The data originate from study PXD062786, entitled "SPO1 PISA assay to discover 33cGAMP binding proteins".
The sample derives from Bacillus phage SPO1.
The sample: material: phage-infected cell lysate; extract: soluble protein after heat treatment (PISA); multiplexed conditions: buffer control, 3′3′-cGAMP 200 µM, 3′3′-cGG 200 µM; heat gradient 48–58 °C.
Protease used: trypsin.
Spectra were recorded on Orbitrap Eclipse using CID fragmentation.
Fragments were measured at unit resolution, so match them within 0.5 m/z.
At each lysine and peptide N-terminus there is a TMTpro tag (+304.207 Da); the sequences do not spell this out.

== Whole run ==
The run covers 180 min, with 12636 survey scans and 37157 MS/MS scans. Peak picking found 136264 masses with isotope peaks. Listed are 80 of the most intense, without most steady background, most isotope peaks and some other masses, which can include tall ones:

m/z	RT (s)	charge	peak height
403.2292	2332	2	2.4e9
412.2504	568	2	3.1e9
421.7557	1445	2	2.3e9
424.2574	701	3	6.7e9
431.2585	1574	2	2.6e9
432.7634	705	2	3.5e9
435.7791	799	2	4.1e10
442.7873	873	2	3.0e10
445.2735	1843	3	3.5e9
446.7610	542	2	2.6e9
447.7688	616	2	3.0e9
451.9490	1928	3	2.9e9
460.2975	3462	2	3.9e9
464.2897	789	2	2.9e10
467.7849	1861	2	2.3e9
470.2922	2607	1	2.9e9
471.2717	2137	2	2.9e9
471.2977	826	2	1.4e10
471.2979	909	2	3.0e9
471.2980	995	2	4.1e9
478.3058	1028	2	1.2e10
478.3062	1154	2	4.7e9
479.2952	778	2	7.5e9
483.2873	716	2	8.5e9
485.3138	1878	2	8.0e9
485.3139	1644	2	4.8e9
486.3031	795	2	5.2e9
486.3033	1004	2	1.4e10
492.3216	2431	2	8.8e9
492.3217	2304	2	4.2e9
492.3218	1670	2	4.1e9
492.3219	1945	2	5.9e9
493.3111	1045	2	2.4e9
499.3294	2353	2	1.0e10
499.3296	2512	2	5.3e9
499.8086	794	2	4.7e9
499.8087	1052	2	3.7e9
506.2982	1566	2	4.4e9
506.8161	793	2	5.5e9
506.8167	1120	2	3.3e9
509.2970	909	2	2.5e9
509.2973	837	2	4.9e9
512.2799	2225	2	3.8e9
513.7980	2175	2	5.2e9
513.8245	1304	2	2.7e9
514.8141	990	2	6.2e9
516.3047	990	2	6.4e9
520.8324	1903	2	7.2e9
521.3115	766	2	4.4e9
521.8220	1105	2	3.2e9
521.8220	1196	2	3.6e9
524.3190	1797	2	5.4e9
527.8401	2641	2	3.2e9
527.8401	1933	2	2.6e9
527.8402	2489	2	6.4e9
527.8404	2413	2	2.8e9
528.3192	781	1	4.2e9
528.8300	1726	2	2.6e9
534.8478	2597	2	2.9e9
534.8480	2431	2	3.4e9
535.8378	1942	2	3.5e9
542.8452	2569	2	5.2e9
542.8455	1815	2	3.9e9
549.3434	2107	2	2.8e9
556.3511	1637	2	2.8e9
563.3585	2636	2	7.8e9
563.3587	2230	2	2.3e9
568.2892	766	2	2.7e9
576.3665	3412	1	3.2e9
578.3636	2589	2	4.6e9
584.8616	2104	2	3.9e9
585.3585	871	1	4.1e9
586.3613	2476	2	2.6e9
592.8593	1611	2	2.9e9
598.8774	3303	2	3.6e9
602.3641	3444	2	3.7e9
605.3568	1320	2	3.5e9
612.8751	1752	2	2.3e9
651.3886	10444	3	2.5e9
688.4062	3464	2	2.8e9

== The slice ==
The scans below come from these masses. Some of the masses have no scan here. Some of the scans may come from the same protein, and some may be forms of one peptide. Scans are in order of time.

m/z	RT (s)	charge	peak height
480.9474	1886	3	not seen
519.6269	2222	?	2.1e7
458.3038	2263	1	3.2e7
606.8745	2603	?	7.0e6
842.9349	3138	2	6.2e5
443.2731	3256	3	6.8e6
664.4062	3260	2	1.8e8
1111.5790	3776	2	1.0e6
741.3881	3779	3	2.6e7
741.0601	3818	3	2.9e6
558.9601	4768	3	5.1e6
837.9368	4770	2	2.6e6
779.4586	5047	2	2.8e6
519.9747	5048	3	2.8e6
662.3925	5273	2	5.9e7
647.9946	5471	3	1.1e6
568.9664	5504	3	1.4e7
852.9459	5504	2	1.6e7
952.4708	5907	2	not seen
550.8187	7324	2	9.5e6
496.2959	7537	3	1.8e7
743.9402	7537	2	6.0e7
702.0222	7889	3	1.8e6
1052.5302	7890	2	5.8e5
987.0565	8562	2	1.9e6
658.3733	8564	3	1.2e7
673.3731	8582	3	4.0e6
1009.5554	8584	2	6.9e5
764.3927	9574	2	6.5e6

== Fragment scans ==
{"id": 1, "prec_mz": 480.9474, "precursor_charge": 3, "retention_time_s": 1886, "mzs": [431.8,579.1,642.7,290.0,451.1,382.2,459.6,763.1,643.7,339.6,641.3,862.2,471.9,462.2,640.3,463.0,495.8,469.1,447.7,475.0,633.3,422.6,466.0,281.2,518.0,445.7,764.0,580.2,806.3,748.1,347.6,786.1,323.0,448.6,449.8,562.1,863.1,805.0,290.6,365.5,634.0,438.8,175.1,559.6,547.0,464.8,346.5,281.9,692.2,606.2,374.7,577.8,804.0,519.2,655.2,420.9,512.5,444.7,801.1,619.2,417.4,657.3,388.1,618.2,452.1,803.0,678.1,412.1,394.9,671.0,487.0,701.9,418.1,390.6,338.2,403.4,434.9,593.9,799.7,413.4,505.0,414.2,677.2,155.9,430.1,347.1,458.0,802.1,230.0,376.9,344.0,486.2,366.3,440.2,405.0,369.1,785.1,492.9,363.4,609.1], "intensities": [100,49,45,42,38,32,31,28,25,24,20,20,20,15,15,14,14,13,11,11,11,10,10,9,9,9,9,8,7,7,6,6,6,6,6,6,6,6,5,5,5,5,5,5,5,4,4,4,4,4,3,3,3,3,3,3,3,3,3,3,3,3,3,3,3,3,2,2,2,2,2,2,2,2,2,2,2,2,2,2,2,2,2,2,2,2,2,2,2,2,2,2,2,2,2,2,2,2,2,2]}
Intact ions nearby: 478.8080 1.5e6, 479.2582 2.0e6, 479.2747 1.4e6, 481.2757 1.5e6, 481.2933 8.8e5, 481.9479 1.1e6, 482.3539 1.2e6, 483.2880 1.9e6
Candidate: SENGAVQK
Est. probability: 40%
Competing matches: GTNDAVQK (20%)
Assigned peaks (top candidate):
y1	451.1
y2	579.1
y2++	290.0
y3	678.1
y3++	339.6
y5	806.3
b4	692.2
b5	763.1
b5++	382.2
b6	862.2
b6++	431.8
b7++	495.8
b6-H2O++	422.6
precursor-H2O+++	475.0
y1 isotope	452.1
y2 isotope	580.2
b5 isotope	764.0
b6 isotope	863.1

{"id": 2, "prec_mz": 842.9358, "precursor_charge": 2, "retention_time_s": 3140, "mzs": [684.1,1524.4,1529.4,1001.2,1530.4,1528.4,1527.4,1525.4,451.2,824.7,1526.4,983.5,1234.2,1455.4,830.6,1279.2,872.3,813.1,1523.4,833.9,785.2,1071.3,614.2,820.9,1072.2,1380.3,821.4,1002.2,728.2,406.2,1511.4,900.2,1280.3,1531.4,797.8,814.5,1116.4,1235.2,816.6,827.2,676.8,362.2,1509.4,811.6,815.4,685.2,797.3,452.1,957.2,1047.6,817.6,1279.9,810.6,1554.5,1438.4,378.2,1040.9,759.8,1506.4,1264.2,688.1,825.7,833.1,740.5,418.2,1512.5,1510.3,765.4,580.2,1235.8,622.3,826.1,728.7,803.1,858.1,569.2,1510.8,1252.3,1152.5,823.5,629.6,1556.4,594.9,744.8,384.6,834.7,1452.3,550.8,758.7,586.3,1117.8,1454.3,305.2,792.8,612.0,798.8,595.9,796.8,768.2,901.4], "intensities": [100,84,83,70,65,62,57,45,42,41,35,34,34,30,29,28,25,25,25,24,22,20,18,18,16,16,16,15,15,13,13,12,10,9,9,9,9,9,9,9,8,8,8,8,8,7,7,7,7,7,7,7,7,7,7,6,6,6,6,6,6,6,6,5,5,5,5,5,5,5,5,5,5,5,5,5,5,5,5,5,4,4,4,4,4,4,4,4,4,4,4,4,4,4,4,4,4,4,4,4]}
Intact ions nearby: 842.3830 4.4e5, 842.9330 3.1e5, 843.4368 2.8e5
Candidate: TYDESGNYK
Est. probability: 99%
Assigned peaks:
y1	451.2
y2	614.2
y3	728.2
y4	785.2
y5	872.3
y6	1001.2
y7	1116.4
y8	1279.2
b1	406.2
b2	569.2
b3	684.1
b4	813.1
b5	900.2
b6	957.2
b7	1071.3
b8	1234.2
y4-NH3	768.2
precursor-H2O++	833.9
y1 isotope	452.1
b3 isotope	685.2
b5 isotope	901.4
y6 isotope	1002.2
b7 isotope	1072.2
b8 isotope	1235.2

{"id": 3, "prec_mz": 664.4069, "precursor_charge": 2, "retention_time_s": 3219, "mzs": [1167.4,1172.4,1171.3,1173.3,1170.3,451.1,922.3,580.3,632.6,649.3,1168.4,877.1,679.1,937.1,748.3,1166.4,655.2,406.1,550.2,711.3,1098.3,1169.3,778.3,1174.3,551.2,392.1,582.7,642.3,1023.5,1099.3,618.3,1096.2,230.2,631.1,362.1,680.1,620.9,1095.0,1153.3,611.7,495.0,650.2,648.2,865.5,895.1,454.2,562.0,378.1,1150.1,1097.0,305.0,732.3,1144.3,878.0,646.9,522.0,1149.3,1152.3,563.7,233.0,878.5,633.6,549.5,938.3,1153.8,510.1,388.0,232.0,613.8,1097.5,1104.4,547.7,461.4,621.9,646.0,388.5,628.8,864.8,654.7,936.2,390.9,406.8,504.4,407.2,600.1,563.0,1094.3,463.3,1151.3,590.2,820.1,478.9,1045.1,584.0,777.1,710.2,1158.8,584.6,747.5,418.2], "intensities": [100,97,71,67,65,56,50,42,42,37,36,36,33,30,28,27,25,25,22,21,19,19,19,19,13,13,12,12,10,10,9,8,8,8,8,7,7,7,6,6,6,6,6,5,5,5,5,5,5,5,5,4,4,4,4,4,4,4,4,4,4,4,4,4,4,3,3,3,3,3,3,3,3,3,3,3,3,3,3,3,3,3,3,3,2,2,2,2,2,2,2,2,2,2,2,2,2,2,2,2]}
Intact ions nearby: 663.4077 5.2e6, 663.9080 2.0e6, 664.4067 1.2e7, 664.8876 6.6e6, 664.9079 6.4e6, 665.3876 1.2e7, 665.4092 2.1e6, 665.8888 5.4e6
Candidate: TGSVVEK
Est. probability: 99%
Assigned peaks:
y1	451.1
y2	580.3
y3	679.1
y4	778.3
y5	865.5
y6	922.3
b1	406.1
b2	463.3
b3	550.2
b4	649.3
b5	748.3
b6	877.1
b4-H2O	631.1
a1	378.1
precursor-H2O++	655.2
b4 isotope	650.2
y3 isotope	680.1
b6 isotope	878.0

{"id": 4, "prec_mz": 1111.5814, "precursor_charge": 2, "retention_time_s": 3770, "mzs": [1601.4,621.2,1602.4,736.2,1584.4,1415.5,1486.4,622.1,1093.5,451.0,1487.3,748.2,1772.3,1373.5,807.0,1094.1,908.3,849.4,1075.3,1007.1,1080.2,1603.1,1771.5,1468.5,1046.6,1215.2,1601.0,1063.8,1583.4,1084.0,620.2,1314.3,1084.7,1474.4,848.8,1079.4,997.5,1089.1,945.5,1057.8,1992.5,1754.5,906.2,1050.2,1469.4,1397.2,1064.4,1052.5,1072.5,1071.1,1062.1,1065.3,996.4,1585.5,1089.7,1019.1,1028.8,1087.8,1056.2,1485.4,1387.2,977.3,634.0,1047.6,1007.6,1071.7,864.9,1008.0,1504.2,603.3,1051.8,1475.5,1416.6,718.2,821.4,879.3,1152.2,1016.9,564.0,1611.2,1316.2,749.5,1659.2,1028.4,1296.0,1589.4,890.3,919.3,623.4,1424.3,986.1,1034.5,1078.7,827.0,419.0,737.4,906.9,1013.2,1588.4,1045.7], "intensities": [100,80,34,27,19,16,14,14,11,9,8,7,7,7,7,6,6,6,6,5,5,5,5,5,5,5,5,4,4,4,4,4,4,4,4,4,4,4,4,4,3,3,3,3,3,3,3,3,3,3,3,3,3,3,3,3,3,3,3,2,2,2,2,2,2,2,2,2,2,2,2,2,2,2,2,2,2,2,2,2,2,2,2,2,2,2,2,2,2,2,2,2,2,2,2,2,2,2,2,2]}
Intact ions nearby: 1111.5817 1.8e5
Candidate: NSQNTGTGSYTAN[Deamidated]GLK
Est. probability: 98%
Assigned peaks:
y1	451.0
y2	564.0
y3	621.2
y4	736.2
y6	908.3
y11	1373.5
y12	1474.4
b1	419.0
b3	634.0
b4	748.2
b6	906.2
b7	1007.1
b8	1064.4
b10	1314.3
b11	1415.5
b12	1486.4
b13	1601.4
b15	1771.5
y4-H2O	718.2
b12-H2O	1468.5
b13-H2O	1583.4
b13-NH3	1584.4
y3 isotope	622.1
y4 isotope	737.4
b11 isotope	1416.6
y12 isotope	1475.5
b12 isotope	1487.3
b13-NH3 isotope	1585.5
b13 isotope	1602.4
b15 isotope	1772.3

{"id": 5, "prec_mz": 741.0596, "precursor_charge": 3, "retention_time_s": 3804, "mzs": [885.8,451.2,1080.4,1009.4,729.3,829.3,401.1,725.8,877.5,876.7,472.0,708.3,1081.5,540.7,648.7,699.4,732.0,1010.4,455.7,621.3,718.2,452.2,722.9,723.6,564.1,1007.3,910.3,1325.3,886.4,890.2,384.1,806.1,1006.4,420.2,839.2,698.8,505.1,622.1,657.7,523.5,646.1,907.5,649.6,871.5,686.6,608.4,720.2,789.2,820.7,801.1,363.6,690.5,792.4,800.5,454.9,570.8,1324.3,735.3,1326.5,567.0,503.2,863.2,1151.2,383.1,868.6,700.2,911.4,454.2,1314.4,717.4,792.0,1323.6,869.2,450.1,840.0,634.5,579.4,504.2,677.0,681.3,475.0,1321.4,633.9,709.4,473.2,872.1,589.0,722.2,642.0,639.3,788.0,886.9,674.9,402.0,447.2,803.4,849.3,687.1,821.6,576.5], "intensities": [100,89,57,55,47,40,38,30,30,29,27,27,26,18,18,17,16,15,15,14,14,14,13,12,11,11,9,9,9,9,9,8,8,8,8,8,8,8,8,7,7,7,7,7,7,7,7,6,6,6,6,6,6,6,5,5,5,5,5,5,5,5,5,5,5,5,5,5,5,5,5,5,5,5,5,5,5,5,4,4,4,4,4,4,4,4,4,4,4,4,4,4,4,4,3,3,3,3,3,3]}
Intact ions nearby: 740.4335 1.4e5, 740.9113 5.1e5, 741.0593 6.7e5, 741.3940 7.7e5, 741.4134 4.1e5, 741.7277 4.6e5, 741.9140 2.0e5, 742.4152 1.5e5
Relative to scan 4, this peptide measures about 0.99 Da lighter. Shared peaks include that scan's b7, b10, y1, y2 and y3.
Candidate: NSQNTGTGSYTANGLK
Est. probability: 99%
Assigned peaks:
y1	451.2
y2	564.1
y3	621.3
y6	907.5
b7	1007.3
b10	1314.4
b11++	708.3
b14++	829.3
b15++	885.8
b10-H2O++	648.7
b11-H2O++	699.4
y1 isotope	452.2
y3 isotope	622.1

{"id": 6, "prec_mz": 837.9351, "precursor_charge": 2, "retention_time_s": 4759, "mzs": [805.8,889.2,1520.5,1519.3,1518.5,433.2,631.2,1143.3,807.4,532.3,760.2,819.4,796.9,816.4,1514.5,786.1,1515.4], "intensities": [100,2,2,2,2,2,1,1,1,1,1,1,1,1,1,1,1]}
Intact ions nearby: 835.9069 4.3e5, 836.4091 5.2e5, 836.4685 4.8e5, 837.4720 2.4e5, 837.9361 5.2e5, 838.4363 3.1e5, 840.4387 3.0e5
Candidate: QVVEESITYM[Oxidation]R
Est. probability: 90%
Assigned peaks:
b3	631.2
b5	889.2

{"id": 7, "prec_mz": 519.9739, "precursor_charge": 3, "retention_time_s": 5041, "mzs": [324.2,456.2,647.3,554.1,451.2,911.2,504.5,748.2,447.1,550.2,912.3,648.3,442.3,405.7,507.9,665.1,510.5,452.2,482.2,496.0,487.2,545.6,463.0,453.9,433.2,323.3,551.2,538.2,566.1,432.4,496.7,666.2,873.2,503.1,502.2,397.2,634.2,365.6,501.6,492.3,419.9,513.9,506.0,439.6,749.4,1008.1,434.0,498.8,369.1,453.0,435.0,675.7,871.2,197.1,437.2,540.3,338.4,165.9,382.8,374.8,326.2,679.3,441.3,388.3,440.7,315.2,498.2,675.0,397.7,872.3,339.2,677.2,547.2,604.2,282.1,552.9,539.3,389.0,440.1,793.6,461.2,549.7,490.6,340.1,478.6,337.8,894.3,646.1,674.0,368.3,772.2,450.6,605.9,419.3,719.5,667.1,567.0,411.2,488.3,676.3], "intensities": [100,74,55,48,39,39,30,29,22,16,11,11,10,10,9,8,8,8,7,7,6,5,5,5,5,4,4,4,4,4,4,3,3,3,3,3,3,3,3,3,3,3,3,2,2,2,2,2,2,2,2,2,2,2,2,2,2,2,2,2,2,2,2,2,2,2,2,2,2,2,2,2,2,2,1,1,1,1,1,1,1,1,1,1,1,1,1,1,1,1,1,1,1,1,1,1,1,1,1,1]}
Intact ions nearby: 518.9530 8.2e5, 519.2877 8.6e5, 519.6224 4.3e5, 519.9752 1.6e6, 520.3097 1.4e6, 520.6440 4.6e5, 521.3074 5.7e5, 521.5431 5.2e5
Candidate: EISNYPVK
Est. probability: 99%
Assigned peaks:
y1	451.2
y2	550.2
y3	647.3
y3++	324.2
y4++	405.7
b3	634.2
b4	748.2
b5	911.2
b5++	456.2
b6++	504.5
b7++	554.1
y1-H2O	433.2
b5-H2O++	447.1
y1 isotope	452.2
y2 isotope	551.2
y3 isotope	648.3
b4 isotope	749.4
b5 isotope	912.3

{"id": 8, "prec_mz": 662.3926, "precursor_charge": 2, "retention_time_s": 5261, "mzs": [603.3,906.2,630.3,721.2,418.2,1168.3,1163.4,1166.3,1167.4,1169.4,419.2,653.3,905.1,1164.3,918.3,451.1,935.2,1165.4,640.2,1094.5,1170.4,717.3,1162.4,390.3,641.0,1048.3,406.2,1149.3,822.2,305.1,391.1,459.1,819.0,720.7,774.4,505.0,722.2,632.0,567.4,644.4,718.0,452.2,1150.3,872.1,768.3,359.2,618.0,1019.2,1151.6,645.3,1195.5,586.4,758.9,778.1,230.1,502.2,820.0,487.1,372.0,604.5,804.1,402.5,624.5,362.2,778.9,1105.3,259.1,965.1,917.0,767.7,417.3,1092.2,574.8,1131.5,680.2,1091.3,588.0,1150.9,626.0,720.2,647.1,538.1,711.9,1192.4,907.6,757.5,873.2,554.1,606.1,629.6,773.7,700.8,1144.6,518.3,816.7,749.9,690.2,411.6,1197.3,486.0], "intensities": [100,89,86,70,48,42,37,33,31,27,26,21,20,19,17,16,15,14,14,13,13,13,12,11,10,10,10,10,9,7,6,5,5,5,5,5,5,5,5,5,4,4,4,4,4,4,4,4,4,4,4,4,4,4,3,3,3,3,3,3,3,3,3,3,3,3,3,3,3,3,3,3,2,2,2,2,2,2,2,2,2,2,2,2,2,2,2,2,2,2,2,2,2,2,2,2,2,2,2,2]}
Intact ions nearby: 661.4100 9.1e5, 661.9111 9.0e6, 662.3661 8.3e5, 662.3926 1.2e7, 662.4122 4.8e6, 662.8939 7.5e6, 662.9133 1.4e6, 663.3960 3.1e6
Candidate: TVTDTILTR
Est. probability: 99%
Assigned peaks:
y4	502.2
y5	603.3
y8	918.3
b1	406.2
b2	505.0
b3	606.1
b4	721.2
b5	822.2
b6	935.2
b7	1048.3
b8	1149.3
y3-NH3	372.0
b2-H2O	487.1
b8-H2O	1131.5
precursor-H2O++	653.3
b4 isotope	722.2
b8 isotope	1150.3

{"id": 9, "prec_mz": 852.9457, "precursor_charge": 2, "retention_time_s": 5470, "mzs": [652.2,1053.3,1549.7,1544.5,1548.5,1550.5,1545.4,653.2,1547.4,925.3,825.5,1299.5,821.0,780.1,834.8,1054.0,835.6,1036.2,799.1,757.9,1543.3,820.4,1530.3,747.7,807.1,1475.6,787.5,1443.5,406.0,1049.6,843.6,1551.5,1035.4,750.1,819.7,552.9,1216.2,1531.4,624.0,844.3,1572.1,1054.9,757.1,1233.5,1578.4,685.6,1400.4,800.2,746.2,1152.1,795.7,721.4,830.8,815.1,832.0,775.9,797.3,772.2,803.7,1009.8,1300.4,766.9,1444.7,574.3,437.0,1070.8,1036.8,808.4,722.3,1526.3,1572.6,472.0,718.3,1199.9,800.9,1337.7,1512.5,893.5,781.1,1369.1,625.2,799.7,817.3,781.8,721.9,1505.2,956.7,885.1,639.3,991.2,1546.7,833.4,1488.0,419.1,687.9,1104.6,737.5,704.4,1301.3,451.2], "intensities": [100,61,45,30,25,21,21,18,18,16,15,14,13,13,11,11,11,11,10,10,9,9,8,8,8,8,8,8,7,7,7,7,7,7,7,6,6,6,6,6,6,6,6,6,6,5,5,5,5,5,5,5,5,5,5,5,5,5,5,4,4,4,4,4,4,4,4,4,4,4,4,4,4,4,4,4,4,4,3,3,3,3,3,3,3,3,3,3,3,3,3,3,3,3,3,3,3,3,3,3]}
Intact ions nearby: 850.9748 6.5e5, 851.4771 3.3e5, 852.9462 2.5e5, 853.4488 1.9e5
Candidate: TFVQGTDYNLSR
Est. probability: 99%
Assigned peaks:
y8	925.3
y9	1053.3
y11	1299.5
b5-NH3	820.4
y5 or b3	652.2
y11 isotope	1300.4

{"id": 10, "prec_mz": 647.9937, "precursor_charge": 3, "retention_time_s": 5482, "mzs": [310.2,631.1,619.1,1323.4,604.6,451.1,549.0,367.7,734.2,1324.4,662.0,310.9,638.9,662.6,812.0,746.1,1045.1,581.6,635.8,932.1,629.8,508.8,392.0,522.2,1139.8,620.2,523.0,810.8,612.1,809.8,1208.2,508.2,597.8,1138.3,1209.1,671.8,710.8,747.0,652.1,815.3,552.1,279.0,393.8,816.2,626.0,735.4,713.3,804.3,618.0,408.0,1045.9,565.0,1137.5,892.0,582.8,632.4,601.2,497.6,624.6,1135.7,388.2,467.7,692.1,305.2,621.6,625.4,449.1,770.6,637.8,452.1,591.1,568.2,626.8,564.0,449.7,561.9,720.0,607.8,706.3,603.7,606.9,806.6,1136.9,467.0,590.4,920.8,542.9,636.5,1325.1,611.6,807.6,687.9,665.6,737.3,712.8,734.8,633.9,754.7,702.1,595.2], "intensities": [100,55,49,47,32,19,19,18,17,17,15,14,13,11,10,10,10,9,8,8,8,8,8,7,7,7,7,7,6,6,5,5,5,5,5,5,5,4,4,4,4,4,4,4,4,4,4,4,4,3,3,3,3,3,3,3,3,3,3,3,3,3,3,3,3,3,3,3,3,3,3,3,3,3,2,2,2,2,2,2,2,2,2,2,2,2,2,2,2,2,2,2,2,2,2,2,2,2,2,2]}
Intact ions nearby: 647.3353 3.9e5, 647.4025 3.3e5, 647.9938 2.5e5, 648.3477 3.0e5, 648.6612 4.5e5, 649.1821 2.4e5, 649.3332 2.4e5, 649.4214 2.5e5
Candidate: SPYYDDYDPAK
Est. probability: 99%
Assigned peaks:
y1	451.1
y2	522.2
y3	619.1
y3++	310.2
y4	734.2
y4++	367.7
y5++	449.1
b1	392.0
b3	652.1
b4	815.3
b7++	604.6
b8	1323.4
b8++	662.0
b10++	746.1
y1 isotope	452.1
y3 isotope	620.2
b8 isotope	1324.4

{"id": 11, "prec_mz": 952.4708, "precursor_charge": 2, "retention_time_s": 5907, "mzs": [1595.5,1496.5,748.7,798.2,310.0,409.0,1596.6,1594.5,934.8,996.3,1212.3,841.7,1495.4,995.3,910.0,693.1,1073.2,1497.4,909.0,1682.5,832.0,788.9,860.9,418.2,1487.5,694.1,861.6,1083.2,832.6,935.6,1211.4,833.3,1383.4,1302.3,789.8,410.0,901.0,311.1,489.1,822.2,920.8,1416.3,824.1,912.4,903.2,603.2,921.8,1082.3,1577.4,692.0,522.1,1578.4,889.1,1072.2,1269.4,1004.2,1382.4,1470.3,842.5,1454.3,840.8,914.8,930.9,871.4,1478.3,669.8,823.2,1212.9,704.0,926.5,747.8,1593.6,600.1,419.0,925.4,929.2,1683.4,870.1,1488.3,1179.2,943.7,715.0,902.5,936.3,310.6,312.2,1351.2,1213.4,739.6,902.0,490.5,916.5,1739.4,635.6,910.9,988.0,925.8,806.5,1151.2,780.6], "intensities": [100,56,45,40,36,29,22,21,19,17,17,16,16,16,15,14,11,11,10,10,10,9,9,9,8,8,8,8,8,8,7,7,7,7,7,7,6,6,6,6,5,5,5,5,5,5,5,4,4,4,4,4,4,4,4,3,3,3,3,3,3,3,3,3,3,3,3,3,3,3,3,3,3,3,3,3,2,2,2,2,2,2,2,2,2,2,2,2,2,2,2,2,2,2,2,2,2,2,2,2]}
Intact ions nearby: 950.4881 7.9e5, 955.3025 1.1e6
Candidate: LANTQYSEGNIVSGM[Oxidation]
Est. probability: 99%
Assigned peaks:
y3	310.0
y4	409.0
y5	522.1
y7	693.1
y8	822.2
y9	909.0
y10	1072.2
b1	418.2
b2	489.1
b3	603.2
b6	995.3
b7	1082.3
b8	1211.4
b10	1382.4
b11	1495.4
b12	1594.5
y4 isotope	410.0
b1 isotope	419.0
y8 isotope	823.2

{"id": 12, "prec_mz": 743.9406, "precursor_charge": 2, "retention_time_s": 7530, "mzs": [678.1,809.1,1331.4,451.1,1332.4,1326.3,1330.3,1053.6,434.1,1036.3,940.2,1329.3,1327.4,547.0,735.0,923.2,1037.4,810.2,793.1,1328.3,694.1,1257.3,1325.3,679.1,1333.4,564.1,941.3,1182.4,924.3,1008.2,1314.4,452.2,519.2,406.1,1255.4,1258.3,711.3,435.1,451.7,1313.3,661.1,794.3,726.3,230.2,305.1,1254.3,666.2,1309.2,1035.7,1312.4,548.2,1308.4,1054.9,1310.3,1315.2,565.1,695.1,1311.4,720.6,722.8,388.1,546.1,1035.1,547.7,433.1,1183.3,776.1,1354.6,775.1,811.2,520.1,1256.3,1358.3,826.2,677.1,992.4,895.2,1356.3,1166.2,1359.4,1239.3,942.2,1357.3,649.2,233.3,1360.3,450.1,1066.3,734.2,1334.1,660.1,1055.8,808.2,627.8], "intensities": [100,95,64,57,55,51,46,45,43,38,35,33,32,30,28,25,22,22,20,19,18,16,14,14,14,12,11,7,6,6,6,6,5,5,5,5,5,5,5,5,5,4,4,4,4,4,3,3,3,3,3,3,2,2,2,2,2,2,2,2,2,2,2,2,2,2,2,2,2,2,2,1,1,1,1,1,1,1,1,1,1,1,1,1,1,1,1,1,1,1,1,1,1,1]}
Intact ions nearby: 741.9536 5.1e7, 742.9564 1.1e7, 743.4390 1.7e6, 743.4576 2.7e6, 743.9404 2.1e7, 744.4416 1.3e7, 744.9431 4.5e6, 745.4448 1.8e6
Candidate: EIFDNIK
Est. probability: 99%
Assigned peaks:
y1	451.1
y2	564.1
y3	678.1
y4	793.1
y5	940.2
y6	1053.6
b1	434.1
b2	547.0
b3	694.1
b4	809.1
b5	923.2
b6	1036.3
y3-NH3	661.1
a1	406.1
a2	519.2
a3	666.2
a6	1008.2
precursor-H2O++	735.0
b1 isotope	435.1
y2 isotope	565.1
y3 isotope	679.1
b3 isotope	695.1
y4 isotope	794.3
b4 isotope	810.2
b5 isotope	924.3
y5 isotope	941.3
b6 isotope	1037.4

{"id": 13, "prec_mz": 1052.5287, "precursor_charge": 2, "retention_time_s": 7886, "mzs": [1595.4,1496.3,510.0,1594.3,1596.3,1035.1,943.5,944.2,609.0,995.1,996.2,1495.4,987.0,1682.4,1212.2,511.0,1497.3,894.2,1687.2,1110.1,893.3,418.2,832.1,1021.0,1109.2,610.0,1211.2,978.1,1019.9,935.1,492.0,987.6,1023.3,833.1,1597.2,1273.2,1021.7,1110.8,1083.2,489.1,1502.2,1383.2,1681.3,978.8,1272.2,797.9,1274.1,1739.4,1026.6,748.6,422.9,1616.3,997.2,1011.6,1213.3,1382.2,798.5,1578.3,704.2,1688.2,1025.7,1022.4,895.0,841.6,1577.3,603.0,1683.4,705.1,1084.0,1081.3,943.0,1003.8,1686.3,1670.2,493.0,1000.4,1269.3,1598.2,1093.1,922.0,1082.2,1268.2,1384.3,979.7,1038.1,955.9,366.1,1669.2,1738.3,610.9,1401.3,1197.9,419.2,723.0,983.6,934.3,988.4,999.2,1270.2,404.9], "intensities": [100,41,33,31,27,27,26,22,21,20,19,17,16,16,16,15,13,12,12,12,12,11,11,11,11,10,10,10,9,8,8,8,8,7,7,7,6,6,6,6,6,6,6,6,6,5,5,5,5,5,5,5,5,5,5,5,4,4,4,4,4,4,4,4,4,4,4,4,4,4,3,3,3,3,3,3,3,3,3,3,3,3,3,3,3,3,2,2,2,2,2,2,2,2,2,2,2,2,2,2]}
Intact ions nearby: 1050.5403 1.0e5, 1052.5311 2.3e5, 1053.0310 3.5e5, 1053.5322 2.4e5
Relative to scan 11, the neutral mass is about 200.12 Da heavier. Recurring here: that scan's b1, b2, b3, b6, b8 and b11. Shifted by that mass: scan 11's y3 to 510.0 (y5 here), y4 to 609.0 (y6 here), y7 to 893.3 (y9 here), y8 to 1022.4 (y10 here), y9 to 1109.2 (y11 here).
Candidate: LANTQYSEGNIVSGM[Oxidation]SL
Est. probability: 99%
Assigned peaks:
y3	366.1
y4	422.9
y5	510.0
y6	609.0
y9	893.3
y10	1022.4
y11	1109.2
y12	1272.2
b1	418.2
b2	489.1
b3	603.0
b4	704.2
b5	832.1
b6	995.1
b8	1211.2
b11	1495.4
y4-H2O	404.9
y5-H2O	492.0
b6-NH3	978.1
b1 isotope	419.2
y5-H2O isotope	493.0
y5 isotope	511.0
y6 isotope	610.0
b5 isotope	833.1

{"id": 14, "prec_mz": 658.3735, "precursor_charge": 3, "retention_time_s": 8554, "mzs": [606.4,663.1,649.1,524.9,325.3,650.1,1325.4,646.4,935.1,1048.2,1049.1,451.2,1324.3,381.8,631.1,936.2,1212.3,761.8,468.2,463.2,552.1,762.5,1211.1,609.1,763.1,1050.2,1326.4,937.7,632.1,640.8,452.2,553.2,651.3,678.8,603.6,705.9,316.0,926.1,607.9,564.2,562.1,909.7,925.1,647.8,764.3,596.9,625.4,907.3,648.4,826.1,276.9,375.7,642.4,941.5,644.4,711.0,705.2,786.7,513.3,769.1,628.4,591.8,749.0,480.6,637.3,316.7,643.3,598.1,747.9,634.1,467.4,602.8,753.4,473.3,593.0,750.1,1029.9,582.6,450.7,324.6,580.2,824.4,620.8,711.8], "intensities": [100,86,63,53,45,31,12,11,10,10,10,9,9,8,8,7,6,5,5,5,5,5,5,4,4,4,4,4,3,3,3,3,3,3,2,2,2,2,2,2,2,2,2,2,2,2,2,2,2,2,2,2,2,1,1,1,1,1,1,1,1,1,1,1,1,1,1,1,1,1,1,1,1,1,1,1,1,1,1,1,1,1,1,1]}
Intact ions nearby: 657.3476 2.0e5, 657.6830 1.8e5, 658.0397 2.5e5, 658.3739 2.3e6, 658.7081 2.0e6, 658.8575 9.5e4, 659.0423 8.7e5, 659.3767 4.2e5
Candidate: SLEDGEIYLPTK
Est. probability: 99%
Assigned peaks:
y1	451.2
y2	552.1
y3	649.1
y3++	325.3
y5++	463.2
b6	935.1
b6++	468.2
b7	1048.2
b7++	524.9
b8++	606.4
b9	1324.3
b9++	663.1
b11++	761.8
y3-H2O	631.1
y8-H2O++	603.6
y1 isotope	452.2
y3 isotope	650.1
b6 isotope	936.2

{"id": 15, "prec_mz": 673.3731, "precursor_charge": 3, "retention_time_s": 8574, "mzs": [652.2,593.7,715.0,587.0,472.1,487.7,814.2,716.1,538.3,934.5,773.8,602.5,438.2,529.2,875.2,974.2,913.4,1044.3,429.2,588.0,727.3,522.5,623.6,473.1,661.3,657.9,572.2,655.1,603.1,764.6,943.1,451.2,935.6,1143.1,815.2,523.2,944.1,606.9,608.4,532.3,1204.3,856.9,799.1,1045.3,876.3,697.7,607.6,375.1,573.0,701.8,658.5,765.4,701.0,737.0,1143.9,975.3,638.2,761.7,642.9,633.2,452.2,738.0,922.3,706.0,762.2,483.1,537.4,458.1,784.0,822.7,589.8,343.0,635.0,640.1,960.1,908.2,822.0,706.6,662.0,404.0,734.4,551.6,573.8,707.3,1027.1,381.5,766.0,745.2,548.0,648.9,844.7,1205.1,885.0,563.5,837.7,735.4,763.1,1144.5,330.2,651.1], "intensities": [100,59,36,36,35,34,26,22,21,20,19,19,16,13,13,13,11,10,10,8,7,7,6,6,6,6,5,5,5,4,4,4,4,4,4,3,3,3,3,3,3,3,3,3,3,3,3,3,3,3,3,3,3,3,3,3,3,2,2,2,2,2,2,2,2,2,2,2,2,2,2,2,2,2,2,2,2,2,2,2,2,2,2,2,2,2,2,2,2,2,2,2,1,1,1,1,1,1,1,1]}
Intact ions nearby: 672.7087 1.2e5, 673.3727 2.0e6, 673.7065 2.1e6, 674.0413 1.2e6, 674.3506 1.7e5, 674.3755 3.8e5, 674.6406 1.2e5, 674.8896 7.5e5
Candidate: LDQTIVTEVQDPSLR
Est. probability: 99%
Assigned peaks:
y3	375.1
y4	472.1
y5	587.0
y6	715.0
y7	814.2
y8	943.1
y9	1044.3
y9++	522.5
y10++	572.2
b4	762.2
b5	875.2
b5++	438.2
b6	974.2
b6++	487.7
b7++	538.3
b8	1204.3
b8++	602.5
b9++	652.2
b11++	773.8
b7-H2O++	529.2
b8-H2O++	593.7
b14-H2O++	913.4
a3	633.2
y4 isotope	473.1
y5 isotope	588.0
y7 isotope	815.2
b5 isotope	876.3
b6 isotope	975.3
y9 isotope	1045.3
b8 isotope	1205.1

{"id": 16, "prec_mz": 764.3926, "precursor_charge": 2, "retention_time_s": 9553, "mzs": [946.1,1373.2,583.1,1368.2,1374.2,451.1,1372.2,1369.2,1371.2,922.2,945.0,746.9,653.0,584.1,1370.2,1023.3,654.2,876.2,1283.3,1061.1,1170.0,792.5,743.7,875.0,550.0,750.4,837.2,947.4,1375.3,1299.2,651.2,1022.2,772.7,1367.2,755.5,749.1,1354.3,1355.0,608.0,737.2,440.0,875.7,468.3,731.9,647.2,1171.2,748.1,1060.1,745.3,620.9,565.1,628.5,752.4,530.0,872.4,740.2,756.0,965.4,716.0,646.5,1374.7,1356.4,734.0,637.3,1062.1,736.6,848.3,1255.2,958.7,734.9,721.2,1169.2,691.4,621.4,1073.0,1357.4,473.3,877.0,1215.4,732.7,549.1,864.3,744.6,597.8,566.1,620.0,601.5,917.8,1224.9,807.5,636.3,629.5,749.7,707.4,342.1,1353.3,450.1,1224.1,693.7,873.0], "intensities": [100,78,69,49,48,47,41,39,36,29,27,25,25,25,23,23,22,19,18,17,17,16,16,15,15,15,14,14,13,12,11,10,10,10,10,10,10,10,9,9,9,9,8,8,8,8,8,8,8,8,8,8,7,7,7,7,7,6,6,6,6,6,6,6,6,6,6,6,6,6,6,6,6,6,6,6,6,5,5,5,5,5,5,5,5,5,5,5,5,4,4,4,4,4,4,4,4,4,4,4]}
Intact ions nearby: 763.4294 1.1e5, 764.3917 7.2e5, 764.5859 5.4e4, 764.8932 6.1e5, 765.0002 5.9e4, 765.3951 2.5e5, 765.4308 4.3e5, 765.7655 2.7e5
Candidate: YDYEFFLAR
Est. probability: 60%
Assigned peaks:
y5	653.0
y7	945.0
b1	468.3
b2	583.1
b5	1022.2
b6	1169.2
b2-H2O	565.1
a1	440.0
precursor-H2O++	755.5
b2 isotope	584.1

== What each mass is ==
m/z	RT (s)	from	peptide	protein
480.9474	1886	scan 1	SENGAVQK (only a guess)	-
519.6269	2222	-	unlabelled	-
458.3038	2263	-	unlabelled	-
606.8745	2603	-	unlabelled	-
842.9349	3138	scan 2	TYDESGNYK	Gp16.2 (B6V2Q7)
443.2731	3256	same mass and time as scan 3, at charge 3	TGSVVEK	Gp16.2 (B6V2Q7)
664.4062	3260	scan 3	TGSVVEK	Gp16.2 (B6V2Q7)
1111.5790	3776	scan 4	NSQNTGTGSYTAN[Deamidated]GLK	Gp16.2 (B6V2Q7)
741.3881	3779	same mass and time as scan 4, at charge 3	NSQNTGTGSYTAN[Deamidated]GLK	Gp16.2 (B6V2Q7)
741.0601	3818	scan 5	NSQNTGTGSYTANGLK	Gp16.2 (B6V2Q7)
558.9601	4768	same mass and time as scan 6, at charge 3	QVVEESITYM[Oxidation]R	Gp16.2 (B6V2Q7)
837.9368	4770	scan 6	QVVEESITYM[Oxidation]R	Gp16.2 (B6V2Q7)
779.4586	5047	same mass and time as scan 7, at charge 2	EISNYPVK	Gp16.2 (B6V2Q7)
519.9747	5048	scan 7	EISNYPVK	Gp16.2 (B6V2Q7)
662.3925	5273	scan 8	TVTDTILTR	Gp16.2 (B6V2Q7)
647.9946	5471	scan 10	SPYYDDYDPAK	Gp16.2 (B6V2Q7)
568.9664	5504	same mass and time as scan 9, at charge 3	TFVQGTDYNLSR	Gp16.2 (B6V2Q7)
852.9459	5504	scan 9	TFVQGTDYNLSR	Gp16.2 (B6V2Q7)
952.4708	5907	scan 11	LANTQYSEGNIVSGM[Oxidation]	Gp16.2 (B6V2Q7)
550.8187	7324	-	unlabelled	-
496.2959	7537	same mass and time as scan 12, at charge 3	EIFDNIK	Gp16.2 (B6V2Q7)
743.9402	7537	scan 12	EIFDNIK	Gp16.2 (B6V2Q7)
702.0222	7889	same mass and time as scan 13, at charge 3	LANTQYSEGNIVSGM[Oxidation]SL	Gp16.2 (B6V2Q7)
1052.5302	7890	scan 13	LANTQYSEGNIVSGM[Oxidation]SL	Gp16.2 (B6V2Q7)
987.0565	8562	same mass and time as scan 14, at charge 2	SLEDGEIYLPTK	Gp16.2 (B6V2Q7)
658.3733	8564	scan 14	SLEDGEIYLPTK	Gp16.2 (B6V2Q7)
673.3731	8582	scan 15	LDQTIVTEVQDPSLR	Gp16.2 (B6V2Q7)
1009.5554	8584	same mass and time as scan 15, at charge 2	LDQTIVTEVQDPSLR	Gp16.2 (B6V2Q7)
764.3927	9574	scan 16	YDYEFFLAR (uncertain)	Gp16.2 (B6V2Q7), if the peptide is right

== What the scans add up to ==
- Scans 2, 3, 4, 5, 6, 7, 8, 9, 10, 11, 12, 13, 14 and 15: 13 peptides of Gp16.2 (16.2, B6V2Q7). These scans cover residues 7-17, 49-65, 107-121, 182-190, 256-263, 357-368, 523-534, 633-639, 656-662, 665-675, 748-763 and 765-773 of its 1129 residues. Scan 16 may belong here too.